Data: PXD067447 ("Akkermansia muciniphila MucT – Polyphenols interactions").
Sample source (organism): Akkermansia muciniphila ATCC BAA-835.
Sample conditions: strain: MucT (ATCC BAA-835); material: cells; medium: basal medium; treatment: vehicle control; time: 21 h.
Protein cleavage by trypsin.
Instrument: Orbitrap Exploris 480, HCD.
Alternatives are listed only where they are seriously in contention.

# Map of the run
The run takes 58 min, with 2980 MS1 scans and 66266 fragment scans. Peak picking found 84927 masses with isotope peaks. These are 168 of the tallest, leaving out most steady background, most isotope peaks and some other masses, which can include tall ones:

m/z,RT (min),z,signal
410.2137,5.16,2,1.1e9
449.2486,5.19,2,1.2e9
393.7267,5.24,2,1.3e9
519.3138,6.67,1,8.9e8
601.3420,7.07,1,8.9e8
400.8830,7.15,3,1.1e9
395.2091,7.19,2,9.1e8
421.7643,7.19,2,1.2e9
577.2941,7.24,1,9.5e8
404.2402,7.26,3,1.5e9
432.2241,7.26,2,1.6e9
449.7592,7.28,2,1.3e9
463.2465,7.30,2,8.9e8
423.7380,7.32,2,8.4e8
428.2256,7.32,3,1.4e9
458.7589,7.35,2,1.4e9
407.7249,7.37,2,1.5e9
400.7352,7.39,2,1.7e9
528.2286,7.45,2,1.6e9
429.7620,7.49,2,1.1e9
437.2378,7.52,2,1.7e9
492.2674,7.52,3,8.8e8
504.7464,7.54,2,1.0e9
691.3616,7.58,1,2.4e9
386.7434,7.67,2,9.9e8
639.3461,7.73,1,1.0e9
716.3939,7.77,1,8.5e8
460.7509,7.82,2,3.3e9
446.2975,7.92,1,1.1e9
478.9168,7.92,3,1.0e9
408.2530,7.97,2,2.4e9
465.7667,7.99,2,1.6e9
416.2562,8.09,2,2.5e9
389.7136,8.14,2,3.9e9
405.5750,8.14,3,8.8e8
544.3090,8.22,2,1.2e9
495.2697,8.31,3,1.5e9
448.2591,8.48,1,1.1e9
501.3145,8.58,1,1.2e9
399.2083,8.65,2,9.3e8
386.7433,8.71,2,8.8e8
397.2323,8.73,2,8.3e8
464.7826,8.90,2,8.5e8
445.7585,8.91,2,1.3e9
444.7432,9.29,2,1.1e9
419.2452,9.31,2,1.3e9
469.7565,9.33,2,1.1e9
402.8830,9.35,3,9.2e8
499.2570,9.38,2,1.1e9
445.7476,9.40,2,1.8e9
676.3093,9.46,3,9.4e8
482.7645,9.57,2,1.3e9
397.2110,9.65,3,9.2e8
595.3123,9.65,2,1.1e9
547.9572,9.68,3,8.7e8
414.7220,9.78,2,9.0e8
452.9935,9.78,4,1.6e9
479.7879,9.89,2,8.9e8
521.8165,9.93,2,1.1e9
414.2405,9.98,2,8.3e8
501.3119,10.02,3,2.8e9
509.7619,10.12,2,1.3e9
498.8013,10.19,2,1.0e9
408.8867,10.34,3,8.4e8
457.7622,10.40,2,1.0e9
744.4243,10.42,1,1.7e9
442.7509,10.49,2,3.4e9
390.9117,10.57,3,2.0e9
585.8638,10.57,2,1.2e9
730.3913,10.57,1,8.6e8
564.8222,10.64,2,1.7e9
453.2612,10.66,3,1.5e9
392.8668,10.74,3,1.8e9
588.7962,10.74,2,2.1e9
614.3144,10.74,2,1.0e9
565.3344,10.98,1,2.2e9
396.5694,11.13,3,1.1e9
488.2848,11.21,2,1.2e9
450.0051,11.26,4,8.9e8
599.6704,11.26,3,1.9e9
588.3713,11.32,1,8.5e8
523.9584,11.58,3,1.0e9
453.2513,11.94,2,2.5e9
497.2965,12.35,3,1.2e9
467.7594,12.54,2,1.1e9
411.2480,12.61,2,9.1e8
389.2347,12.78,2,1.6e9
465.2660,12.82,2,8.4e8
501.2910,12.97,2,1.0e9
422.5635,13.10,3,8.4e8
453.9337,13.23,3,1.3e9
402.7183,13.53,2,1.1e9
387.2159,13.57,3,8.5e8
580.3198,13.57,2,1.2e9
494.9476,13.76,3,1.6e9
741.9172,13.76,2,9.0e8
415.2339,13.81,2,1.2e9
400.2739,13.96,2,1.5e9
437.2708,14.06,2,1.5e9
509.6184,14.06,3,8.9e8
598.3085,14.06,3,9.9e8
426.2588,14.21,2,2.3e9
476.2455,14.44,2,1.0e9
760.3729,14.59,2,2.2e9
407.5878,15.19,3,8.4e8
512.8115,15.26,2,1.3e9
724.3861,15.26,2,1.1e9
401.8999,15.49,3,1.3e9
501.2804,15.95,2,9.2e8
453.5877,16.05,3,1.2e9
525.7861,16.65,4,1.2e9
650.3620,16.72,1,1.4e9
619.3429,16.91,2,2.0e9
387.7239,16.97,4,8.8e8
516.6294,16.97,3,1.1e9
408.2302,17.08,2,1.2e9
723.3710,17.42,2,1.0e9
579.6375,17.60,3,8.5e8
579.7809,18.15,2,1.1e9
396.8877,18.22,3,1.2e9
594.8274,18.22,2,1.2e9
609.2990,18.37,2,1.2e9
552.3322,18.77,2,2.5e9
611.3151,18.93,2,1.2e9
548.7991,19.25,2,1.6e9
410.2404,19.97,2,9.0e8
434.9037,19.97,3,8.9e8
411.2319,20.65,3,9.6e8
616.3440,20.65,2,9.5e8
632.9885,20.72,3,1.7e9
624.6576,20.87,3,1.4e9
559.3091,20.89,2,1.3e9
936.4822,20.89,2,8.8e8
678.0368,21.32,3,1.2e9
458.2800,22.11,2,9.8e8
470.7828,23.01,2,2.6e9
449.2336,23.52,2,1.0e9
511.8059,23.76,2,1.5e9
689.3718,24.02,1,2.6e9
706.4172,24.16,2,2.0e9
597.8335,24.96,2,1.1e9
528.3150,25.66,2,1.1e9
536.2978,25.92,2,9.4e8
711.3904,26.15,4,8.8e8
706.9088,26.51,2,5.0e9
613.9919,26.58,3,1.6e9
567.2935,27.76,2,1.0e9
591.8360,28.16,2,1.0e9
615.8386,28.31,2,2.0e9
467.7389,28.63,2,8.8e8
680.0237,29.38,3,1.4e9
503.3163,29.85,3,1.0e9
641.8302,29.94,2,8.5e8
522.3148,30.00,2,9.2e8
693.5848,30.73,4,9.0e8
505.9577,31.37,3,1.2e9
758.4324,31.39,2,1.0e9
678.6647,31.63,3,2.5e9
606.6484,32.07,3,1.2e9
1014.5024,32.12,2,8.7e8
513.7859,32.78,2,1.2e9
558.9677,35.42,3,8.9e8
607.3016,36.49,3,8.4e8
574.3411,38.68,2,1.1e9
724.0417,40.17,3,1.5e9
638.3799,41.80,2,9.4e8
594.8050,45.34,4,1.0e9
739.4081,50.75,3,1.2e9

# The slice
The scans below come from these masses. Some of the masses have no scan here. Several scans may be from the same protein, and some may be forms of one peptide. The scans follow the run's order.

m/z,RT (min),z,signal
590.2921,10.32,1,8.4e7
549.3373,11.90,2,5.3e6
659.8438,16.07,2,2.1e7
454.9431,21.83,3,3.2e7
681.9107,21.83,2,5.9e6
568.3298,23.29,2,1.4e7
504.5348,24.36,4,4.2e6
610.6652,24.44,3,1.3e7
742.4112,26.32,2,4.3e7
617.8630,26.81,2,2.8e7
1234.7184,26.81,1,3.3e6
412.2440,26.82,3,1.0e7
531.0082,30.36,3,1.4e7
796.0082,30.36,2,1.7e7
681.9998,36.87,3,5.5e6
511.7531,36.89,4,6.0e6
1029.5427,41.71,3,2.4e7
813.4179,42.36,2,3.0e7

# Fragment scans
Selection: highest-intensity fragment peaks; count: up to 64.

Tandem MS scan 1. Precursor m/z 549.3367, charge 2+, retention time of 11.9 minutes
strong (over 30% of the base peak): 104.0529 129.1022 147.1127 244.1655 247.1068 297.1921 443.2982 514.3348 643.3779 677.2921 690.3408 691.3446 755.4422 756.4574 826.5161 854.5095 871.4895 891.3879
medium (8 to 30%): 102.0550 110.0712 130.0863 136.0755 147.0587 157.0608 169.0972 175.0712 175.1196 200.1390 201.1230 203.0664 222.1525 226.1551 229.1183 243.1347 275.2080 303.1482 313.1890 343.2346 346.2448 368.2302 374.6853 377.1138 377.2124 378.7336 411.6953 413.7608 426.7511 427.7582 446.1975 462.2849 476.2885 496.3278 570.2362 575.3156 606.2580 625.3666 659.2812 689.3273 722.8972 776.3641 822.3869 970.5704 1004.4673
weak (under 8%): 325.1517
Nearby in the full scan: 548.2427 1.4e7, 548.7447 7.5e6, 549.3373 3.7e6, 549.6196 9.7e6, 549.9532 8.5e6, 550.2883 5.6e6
Likeliest peptide: LRDKLEVPK
Reliability: very likely
From: Leucine--tRNA ligase (leuS, B2UM29)
Assignments:
m/z 147.1127: y1
m/z 244.1655: y2
m/z 343.2346: y3
m/z 755.4422: b6
m/z 854.5095: b7
m/z 427.7582: b7++
m/z 476.2885: b8++
m/z 129.1022: y1-H2O
m/z 130.0863: y1-NH3
m/z 226.1551: y2-H2O
m/z 826.5161: a7
m/z 102.0550: immonium E

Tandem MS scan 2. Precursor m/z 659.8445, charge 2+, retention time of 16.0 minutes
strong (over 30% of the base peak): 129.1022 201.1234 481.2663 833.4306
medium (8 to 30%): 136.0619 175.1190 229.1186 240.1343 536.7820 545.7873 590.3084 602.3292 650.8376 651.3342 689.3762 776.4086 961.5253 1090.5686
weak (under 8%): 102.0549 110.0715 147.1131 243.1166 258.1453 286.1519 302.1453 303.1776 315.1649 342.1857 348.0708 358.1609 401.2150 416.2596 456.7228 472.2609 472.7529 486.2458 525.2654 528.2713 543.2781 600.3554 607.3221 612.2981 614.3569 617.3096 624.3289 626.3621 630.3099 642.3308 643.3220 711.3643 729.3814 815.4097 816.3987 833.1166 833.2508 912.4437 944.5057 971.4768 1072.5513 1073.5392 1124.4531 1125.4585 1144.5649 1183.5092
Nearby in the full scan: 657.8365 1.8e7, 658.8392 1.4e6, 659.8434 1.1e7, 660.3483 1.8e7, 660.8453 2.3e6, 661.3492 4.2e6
Likeliest peptide: unknown

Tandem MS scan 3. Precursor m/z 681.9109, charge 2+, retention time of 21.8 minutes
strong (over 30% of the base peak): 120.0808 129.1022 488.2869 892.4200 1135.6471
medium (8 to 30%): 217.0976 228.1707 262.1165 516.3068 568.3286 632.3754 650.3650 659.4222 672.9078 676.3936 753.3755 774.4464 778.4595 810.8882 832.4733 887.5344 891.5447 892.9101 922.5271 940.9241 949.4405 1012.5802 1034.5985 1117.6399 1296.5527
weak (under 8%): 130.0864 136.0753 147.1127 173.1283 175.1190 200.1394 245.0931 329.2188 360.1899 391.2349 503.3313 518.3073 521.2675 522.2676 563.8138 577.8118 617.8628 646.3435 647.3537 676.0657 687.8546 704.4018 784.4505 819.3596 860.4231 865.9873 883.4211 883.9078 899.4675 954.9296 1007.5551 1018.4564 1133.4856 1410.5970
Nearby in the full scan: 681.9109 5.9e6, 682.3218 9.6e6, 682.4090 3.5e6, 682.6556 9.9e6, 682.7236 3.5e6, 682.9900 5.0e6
Likeliest peptide: VKTFLDGVTVRK
Reliability: near certain
From: Leucine--tRNA ligase (leuS, B2UM29)
Assignments:
m/z 147.1127: y1
m/z 503.3313: y4
m/z 659.4222: y6
m/z 774.4464: y7
m/z 887.5344: y8
m/z 1034.5985: y9
m/z 1135.6471: y10
m/z 568.3286: y10++
m/z 632.3754: y11++
m/z 228.1707: b2
m/z 329.2188: b3
m/z 704.4018: b6
m/z 129.1022: y1-H2O
m/z 130.0864: y1-NH3
m/z 1117.6399: y10-H2O
m/z 672.9078: prec-H2O++
m/z 120.0808: immonium F

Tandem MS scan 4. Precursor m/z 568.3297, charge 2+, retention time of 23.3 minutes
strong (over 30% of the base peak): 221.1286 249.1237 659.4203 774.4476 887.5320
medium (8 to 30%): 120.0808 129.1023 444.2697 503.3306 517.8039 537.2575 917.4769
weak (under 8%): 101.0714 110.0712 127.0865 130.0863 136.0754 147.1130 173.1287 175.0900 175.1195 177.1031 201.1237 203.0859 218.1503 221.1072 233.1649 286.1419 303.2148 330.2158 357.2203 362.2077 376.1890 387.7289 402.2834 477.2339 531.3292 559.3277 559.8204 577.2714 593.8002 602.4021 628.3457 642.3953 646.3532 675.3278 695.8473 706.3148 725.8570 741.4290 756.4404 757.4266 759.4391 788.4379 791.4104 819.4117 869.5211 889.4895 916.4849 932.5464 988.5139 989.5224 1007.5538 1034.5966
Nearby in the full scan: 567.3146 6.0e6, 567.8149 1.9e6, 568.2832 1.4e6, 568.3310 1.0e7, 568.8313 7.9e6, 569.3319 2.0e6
Compared with scan 3, this peptide measures about 227.16 Da lighter. The peaks in common include that scan's y1, y4, y6, y7, y8 and y9. Moved by the same mass: that scan's b6 to 477.2339 (b4 here).
Likeliest peptide: TFLDGVTVRK
Reliability: near certain
From: Leucine--tRNA ligase (leuS, B2UM29)
Assignments:
m/z 147.1130: y1
m/z 303.2148: y2
m/z 402.2834: y3
m/z 503.3306: y4
m/z 602.4021: y5
m/z 659.4203: y6
m/z 330.2158: y6++
m/z 774.4476: y7
m/z 387.7289: y7++
m/z 887.5320: y8
m/z 444.2697: y8++
m/z 1034.5966: y9
m/z 517.8039: y9++
m/z 249.1237: b2
m/z 362.2077: b3
m/z 477.2339: b4
m/z 129.1023: y1-H2O
m/z 130.0863: y1-NH3
m/z 642.3953: y6-NH3
m/z 756.4404: y7-H2O
m/z 757.4266: y7-NH3
m/z 869.5211: y8-H2O
m/z 221.1286: a2
m/z 559.3277: prec-H2O++
m/z 559.8204: prec-NH3++
m/z 173.1287: VT-CO internal
m/z 201.1237: VT internal
m/z 286.1419: LDG internal
m/z 376.1890: FLD internal
m/z 120.0808: immonium F

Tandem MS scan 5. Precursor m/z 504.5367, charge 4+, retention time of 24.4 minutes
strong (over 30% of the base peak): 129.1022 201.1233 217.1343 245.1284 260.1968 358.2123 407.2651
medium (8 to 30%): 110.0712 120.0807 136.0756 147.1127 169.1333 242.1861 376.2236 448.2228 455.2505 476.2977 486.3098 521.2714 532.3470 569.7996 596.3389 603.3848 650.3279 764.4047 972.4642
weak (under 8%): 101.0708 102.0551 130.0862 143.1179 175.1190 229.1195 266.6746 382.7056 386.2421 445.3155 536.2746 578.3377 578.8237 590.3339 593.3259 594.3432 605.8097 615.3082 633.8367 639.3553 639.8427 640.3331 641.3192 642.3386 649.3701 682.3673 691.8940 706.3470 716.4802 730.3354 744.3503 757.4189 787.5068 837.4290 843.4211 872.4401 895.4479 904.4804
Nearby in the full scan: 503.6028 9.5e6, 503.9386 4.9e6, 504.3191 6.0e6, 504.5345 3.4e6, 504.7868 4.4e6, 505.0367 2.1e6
Likeliest peptide: DISREELEKQALASAKVK
Reliability: near certain
From: Leucine--tRNA ligase (leuS, B2UM29)
Assignments:
m/z 147.1127: y1
m/z 445.3155: y4
m/z 532.3470: y5
m/z 266.6746: y5++
m/z 603.3848: y6
m/z 716.4802: y7
m/z 787.5068: y8
m/z 596.3389: y16+++
m/z 229.1195: b2
m/z 730.3354: b6
m/z 843.4211: b7
m/z 972.4642: b8
m/z 650.3279: b11++
m/z 129.1022: y1-H2O
m/z 130.0862: y1-NH3
m/z 578.3377: y11-NH3++
m/z 605.8097: b10-H2O++
m/z 641.3192: b11-H2O++
m/z 201.1233: a2
m/z 386.2421: SAKV internal
m/z 101.0708: immonium Q
m/z 102.0551: immonium E

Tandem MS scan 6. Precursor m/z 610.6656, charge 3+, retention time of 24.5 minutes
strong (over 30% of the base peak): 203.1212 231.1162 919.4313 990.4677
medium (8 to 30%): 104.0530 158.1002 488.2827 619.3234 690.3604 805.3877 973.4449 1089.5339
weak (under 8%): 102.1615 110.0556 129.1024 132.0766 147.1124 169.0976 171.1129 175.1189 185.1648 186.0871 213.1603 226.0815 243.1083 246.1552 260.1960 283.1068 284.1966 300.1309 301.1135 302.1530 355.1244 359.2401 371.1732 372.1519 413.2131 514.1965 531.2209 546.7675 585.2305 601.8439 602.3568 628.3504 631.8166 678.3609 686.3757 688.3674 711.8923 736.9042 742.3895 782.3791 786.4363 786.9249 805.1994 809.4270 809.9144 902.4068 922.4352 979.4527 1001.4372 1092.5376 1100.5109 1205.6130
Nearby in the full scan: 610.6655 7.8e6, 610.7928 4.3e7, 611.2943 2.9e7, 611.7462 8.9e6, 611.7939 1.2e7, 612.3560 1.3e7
Likeliest peptide: LVNQGLILGEDGQKMSK
Reliability: very likely
From: Leucine--tRNA ligase (leuS, B2UM29)
Assignments:
m/z 147.1124: y1
m/z 678.3609: y6
m/z 922.4352: y8
m/z 979.4527: y9
m/z 1092.5376: y10
m/z 546.7675: y10++
m/z 1205.6130: y11
m/z 688.3674: y13++
m/z 809.4270: y15++
m/z 213.1603: b2
m/z 129.1024: y1-H2O
m/z 185.1648: a2
m/z 104.0530: immonium M
Looks chimeric with: MVANDAMELAR, 2+, precursor 610.79. Ions: y1 175.1189, b2 231.1162, y2 246.1552, b3 302.1530, y3 359.2401, y4 488.2827, b5 531.2209, y5 619.3234, y6 690.3604, y7 805.3877, y8 919.4313, y9 990.4677, y10 1089.5339

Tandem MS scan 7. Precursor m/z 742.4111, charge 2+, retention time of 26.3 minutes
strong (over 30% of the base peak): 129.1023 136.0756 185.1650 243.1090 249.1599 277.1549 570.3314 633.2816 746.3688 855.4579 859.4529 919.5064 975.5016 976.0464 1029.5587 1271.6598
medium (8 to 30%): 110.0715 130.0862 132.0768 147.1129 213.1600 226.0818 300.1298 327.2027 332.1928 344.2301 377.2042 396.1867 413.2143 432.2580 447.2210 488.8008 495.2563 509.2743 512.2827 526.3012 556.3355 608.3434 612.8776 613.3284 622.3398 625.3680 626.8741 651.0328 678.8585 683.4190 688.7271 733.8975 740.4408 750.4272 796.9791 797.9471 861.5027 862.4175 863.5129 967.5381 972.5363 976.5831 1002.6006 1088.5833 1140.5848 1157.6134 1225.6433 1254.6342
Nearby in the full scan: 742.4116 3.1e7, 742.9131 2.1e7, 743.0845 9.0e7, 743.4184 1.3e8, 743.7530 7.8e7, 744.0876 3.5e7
Relative to scan 6, this peptide measures about 346.17 Da lighter. The peaks in common include scan 6's b2 and y1. Moved by the same mass: scan 6's y6 to 332.1928 (y3 here), y9 to 633.2816 (y6 here), y10 to 746.3688 (y7 here), y11 to 859.4529 (y8 here).
Likeliest peptide: LVNQGLILGEDGQK
Reliability: near certain
From: Leucine--tRNA ligase (leuS, B2UM29)
Assignments:
m/z 147.1129: y1
m/z 332.1928: y3
m/z 447.2210: y4
m/z 633.2816: y6
m/z 746.3688: y7
m/z 859.4529: y8
m/z 972.5363: y9
m/z 1029.5587: y10
m/z 1157.6134: y11
m/z 1271.6598: y12
m/z 213.1600: b2
m/z 327.2027: b3
m/z 512.2827: b5
m/z 625.3680: b6
m/z 129.1023: y1-H2O
m/z 130.0862: y1-NH3
m/z 1140.5848: y11-NH3
m/z 1254.6342: y12-NH3
m/z 495.2563: b5-NH3
m/z 608.3434: b6-NH3
m/z 185.1650: a2
m/z 733.8975: prec-NH3++
m/z 243.1090: NQ internal
m/z 300.1298: NQG internal
m/z 413.2143: NQGL internal
Looks chimeric with: YLLKDKAGIHIINLEETEK, 3+, precursor 743.09. Ions: b2 277.1549, y3 377.2042, y7 862.4175, y8 975.5016, b9 1002.6006, y9 1088.5833, y10 1225.6433

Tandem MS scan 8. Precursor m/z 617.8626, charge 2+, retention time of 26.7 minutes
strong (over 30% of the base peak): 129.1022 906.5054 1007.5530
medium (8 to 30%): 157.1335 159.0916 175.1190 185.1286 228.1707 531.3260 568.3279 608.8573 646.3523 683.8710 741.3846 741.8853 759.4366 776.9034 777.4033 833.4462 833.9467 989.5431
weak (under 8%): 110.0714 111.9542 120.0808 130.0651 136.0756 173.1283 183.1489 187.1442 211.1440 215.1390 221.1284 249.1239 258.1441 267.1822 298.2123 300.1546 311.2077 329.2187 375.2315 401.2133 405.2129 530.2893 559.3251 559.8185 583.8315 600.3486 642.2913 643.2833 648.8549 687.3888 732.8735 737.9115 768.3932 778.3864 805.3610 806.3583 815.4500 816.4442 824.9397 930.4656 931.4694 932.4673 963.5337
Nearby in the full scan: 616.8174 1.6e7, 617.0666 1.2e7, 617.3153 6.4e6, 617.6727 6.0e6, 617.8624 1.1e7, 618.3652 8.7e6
Relative to scan 3, the neutral mass is about 128.10 Da lighter. Recurring here: scan 3's b2 and b3. Shifted by that mass: scan 3's y4 to 375.2315 (y3 here), y6 to 531.3260 (y5 here), y7 to 646.3523 (y6 here), y8 to 759.4366 (y7 here), y9 to 906.5054 (y8 here).
Likeliest peptide: VKTFLDGVTVR
Reliability: near certain
From: Leucine--tRNA ligase (leuS, B2UM29)
Assignments:
m/z 175.1190: y1
m/z 375.2315: y3
m/z 531.3260: y5
m/z 646.3523: y6
m/z 759.4366: y7
m/z 906.5054: y8
m/z 1007.5530: y9
m/z 568.3279: y10++
m/z 228.1707: b2
m/z 329.2187: b3
m/z 989.5431: y9-H2O
m/z 559.3251: y10-H2O++
m/z 559.8185: y10-NH3++
m/z 211.1440: b2-NH3
m/z 311.2077: b3-H2O
m/z 608.8573: prec-H2O++
m/z 221.1284: TF-CO internal
m/z 249.1239: TF internal
m/z 258.1441: GVT internal
m/z 120.0808: immonium F
Looks chimeric with: AQRDNGYWTSLLKDSQAKPER, 4+, precursor 616.57. Ions: y3 401.2133, y5 600.3486, b6 642.2913, b7 805.3610, y8 930.4656

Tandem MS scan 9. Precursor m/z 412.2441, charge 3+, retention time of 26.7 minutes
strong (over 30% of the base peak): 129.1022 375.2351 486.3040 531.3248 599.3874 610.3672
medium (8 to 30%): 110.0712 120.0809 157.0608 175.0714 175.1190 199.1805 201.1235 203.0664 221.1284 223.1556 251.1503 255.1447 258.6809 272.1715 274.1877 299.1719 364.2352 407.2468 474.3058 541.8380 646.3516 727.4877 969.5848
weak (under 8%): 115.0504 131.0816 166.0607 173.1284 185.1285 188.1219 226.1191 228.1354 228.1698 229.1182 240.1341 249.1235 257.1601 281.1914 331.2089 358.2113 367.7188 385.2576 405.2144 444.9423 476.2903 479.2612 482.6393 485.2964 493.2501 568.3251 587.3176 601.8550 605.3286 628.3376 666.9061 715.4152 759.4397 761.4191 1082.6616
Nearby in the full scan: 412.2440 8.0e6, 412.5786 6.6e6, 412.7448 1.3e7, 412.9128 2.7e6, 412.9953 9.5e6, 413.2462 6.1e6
Same neutral mass as scan 8, at another charge and at about the same time. The peaks in common include that scan's b2, y1, y3, y5, y6, y7 and y10++.
Likeliest peptide: VKTFLDGVTVR
Reliability: near certain
From: Leucine--tRNA ligase (leuS, B2UM29)
Assignments:
m/z 175.1190: y1
m/z 274.1877: y2
m/z 375.2351: y3
m/z 188.1219: y3++
m/z 474.3058: y4
m/z 531.3248: y5
m/z 646.3516: y6
m/z 759.4397: y7
m/z 568.3251: y10++
m/z 228.1698: b2
m/z 476.2903: b4
m/z 761.4191: b7
m/z 257.1601: y2-NH3
m/z 358.2113: y3-NH3
m/z 628.3376: y6-H2O
m/z 120.0809: immonium F
Looks chimeric with: SDLIHINQKLTIPR, 4+, precursor 412.74. Ions: b2 203.0664, y2 272.1715, y3 385.2576, y4 486.3040, y5 599.3874, y6 727.4877, y8 969.5848, y9 1082.6616

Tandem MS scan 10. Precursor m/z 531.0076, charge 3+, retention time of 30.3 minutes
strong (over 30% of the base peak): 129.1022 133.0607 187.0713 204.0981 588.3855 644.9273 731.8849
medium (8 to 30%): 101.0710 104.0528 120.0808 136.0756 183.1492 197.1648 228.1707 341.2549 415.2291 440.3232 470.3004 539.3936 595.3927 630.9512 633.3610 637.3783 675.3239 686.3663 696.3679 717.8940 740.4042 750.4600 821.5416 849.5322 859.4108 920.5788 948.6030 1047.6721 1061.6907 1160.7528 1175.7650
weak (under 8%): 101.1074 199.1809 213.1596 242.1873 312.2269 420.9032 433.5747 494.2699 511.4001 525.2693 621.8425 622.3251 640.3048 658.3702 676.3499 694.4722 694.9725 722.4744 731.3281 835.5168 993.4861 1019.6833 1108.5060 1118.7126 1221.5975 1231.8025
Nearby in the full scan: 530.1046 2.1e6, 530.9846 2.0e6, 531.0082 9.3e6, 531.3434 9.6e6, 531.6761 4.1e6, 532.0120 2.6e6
Likeliest peptide: KVIVVPGRLVNIVAN
Reliability: near certain
From: Leucine--tRNA ligase (leuS, B2UM29)
Assignments:
m/z 133.0607: y1
m/z 204.0981: y2
m/z 228.1707: b2
m/z 341.2549: b3
m/z 440.3232: b4
m/z 539.3936: b5
m/z 1175.7650: b11
m/z 588.3855: b11++
m/z 644.9273: b12++
m/z 187.0713: y2-NH3
m/z 101.1074: a1
m/z 511.4001: a5
m/z 312.2269: VIV internal
m/z 637.3783: PGRLVN internal

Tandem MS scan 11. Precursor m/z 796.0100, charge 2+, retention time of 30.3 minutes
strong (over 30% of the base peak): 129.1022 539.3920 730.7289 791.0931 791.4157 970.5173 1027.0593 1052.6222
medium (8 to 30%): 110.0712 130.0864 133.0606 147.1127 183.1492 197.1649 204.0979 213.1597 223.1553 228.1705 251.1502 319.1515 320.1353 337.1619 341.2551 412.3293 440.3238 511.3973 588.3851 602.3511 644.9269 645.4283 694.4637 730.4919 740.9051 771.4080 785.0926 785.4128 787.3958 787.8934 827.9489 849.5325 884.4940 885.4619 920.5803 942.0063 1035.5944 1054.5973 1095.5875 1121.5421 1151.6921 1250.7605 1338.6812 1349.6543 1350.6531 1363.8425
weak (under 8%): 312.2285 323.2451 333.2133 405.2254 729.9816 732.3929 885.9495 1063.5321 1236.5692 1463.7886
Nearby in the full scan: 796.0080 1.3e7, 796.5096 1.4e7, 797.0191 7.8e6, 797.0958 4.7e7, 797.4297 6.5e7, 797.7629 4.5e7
Same neutral mass as scan 10, in a different charge state and at about the same time. Recurring here: that scan's b2, b3, b4, b5, b11++, b12++, y1 and y2.
Likeliest peptide: KVIVVPGRLVNIVAN
Reliability: near certain
From: Leucine--tRNA ligase (leuS, B2UM29)
Assignments:
m/z 133.0606: y1
m/z 204.0979: y2
m/z 1052.6222: y10
m/z 1151.6921: y11
m/z 1250.7605: y12
m/z 1363.8425: y13
m/z 228.1705: b2
m/z 341.2551: b3
m/z 440.3238: b4
m/z 539.3920: b5
m/z 588.3851: b11++
m/z 644.9269: b12++
m/z 694.4637: b13++
m/z 729.9816: b14++
m/z 1035.5944: y10-NH3
m/z 323.2451: b3-H2O
m/z 412.3293: a4
m/z 511.3973: a5
m/z 312.2285: VIV internal
m/z 645.4283: b12++ 13C

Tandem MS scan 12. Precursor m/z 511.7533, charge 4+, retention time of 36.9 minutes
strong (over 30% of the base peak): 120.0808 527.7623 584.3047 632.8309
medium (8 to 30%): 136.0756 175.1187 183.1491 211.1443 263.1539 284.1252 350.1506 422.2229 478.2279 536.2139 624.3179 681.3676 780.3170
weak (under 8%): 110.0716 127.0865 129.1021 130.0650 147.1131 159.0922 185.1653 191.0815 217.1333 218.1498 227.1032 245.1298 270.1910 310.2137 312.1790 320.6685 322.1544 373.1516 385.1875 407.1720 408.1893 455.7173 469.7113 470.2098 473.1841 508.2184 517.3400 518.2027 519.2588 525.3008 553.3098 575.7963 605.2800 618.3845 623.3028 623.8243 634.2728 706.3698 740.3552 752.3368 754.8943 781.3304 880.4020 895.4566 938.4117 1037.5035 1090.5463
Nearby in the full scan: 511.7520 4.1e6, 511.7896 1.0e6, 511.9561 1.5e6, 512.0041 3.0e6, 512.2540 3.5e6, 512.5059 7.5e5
Likeliest peptide: YWGEPFPIVWEDGRHR
Reliability: near certain
From: Leucine--tRNA ligase (leuS, B2UM29)
Assignments:
m/z 175.1187: y1
m/z 312.1790: y2
m/z 525.3008: y4
m/z 263.1539: y4++
m/z 320.6685: y5++
m/z 385.1875: y6++
m/z 478.2279: y7++
m/z 527.7623: y8++
m/z 584.3047: y9++
m/z 632.8309: y10++
m/z 422.2229: y10+++
m/z 706.3698: y11++
m/z 754.8943: y12++
m/z 350.1506: b2
m/z 407.1720: b3
m/z 536.2139: b4
m/z 623.3028: y5-NH3
m/z 752.3368: y6-NH3
m/z 469.7113: y7-NH3++
m/z 575.7963: y9-NH3++
m/z 623.8243: y10-H2O++
m/z 624.3179: y10-NH3++
m/z 518.2027: b4-H2O
m/z 322.1544: a2
m/z 508.2184: a4
m/z 183.1491: PI-CO internal
m/z 211.1443: PI internal
m/z 217.1333: PF-CO internal
m/z 227.1032: EP internal
m/z 245.1298: PF internal
m/z 284.1252: GEP internal
m/z 310.2137: PIV internal
m/z 373.1516: WGE internal
m/z 110.0716: immonium H
m/z 120.0808: immonium F
m/z 136.0756: immonium Y
m/z 159.0922: immonium W
m/z 470.2098: y7-NH3++ 13C

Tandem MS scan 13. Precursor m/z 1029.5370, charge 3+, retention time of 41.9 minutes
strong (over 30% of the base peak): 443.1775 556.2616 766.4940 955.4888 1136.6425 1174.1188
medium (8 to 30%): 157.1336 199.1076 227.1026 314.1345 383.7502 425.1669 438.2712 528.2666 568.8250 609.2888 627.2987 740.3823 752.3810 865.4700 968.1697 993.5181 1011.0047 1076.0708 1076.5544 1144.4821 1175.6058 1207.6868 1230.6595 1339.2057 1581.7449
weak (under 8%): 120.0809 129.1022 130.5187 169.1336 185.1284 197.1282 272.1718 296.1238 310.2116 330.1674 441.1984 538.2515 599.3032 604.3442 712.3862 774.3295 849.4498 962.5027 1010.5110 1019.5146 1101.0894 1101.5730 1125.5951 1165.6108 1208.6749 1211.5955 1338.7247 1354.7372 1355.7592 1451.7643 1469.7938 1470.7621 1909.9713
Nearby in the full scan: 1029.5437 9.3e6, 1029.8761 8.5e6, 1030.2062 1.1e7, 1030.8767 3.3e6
Likeliest peptide: ALPESELPVLQPDLDDFAPTGDPRGPLVK
Reliability: near certain
From: Leucine--tRNA ligase (leuS, B2UM29)
Assignments:
m/z 766.4940: y7
m/z 383.7502: y7++
m/z 1136.6425: y11
m/z 568.8250: y11++
m/z 1207.6868: y12
m/z 604.3442: y12++
m/z 1354.7372: y13
m/z 849.4498: y16++
m/z 1909.9713: y18
m/z 955.4888: y18++
m/z 1019.5146: y19++
m/z 1076.0708: y20++
m/z 1125.5951: y21++
m/z 1174.1188: y22++
m/z 1230.6595: y23++
m/z 968.1697: y27+++
m/z 185.1284: b2
m/z 627.2987: b6
m/z 740.3823: b7
m/z 1470.7621: b28++
m/z 129.1022: y1-H2O
m/z 1010.5110: y19-H2O++
m/z 1011.0047: y19-NH3++
m/z 1165.6108: y22-NH3++
m/z 609.2888: b6-H2O
m/z 157.1336: a2
m/z 599.3032: a6
m/z 712.3862: a7
m/z 169.1336: PV-CO internal
m/z 197.1282: PV internal
m/z 199.1076: PT internal
m/z 227.1026: PE internal
m/z 296.1238: PES-H2O internal
m/z 310.2116: LPV internal
m/z 314.1345: PES internal
m/z 330.1674: SEL internal
m/z 438.2712: PVLQ internal
m/z 441.1984: PDLD internal
m/z 443.1775: PESE internal
m/z 556.2616: PESEL internal
m/z 120.0809: immonium F

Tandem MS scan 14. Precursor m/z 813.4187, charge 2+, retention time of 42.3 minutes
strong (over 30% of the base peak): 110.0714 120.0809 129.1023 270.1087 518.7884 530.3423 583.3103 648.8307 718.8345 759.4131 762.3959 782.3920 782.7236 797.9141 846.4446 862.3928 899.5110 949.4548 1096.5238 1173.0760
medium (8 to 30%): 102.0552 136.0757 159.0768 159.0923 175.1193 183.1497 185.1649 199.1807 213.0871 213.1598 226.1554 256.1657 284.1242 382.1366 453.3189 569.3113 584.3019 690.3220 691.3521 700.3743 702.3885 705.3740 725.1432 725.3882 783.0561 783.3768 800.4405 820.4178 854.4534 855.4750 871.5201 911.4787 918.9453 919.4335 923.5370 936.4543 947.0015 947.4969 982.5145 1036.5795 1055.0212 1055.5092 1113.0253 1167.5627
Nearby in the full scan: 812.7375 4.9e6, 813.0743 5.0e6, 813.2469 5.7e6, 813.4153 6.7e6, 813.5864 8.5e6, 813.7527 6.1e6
Likeliest peptide: no reliable match

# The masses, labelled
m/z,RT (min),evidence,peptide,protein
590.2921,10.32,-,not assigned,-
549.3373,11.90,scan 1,LRDKLEVPK,leuS
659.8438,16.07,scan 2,not assigned,-
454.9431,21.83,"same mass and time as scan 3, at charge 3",VKTFLDGVTVRK,leuS
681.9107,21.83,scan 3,VKTFLDGVTVRK,leuS
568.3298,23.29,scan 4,TFLDGVTVRK,leuS
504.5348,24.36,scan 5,DISREELEKQALASAKVK,leuS
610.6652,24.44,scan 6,LVNQGLILGEDGQKMSK,leuS
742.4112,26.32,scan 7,LVNQGLILGEDGQK,leuS
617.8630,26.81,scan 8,VKTFLDGVTVR,leuS
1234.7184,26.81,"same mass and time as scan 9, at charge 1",VKTFLDGVTVR,leuS
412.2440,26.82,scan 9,VKTFLDGVTVR,leuS
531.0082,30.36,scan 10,KVIVVPGRLVNIVAN,leuS
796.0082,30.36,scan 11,KVIVVPGRLVNIVAN,leuS
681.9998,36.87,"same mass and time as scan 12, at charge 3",YWGEPFPIVWEDGRHR,leuS
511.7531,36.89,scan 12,YWGEPFPIVWEDGRHR,leuS
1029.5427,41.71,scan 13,ALPESELPVLQPDLDDFAPTGDPRGPLVK,leuS
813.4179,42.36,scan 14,not assigned,-

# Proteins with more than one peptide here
- Scans 1, 3, 4, 5, 6, 7, 8, 9, 10, 11, 12 and 13: 10 peptides of Leucine--tRNA ligase (leuS, B2UM29). These scans cover residues 460-504, 602-618 and 807-857 of its 857 residues.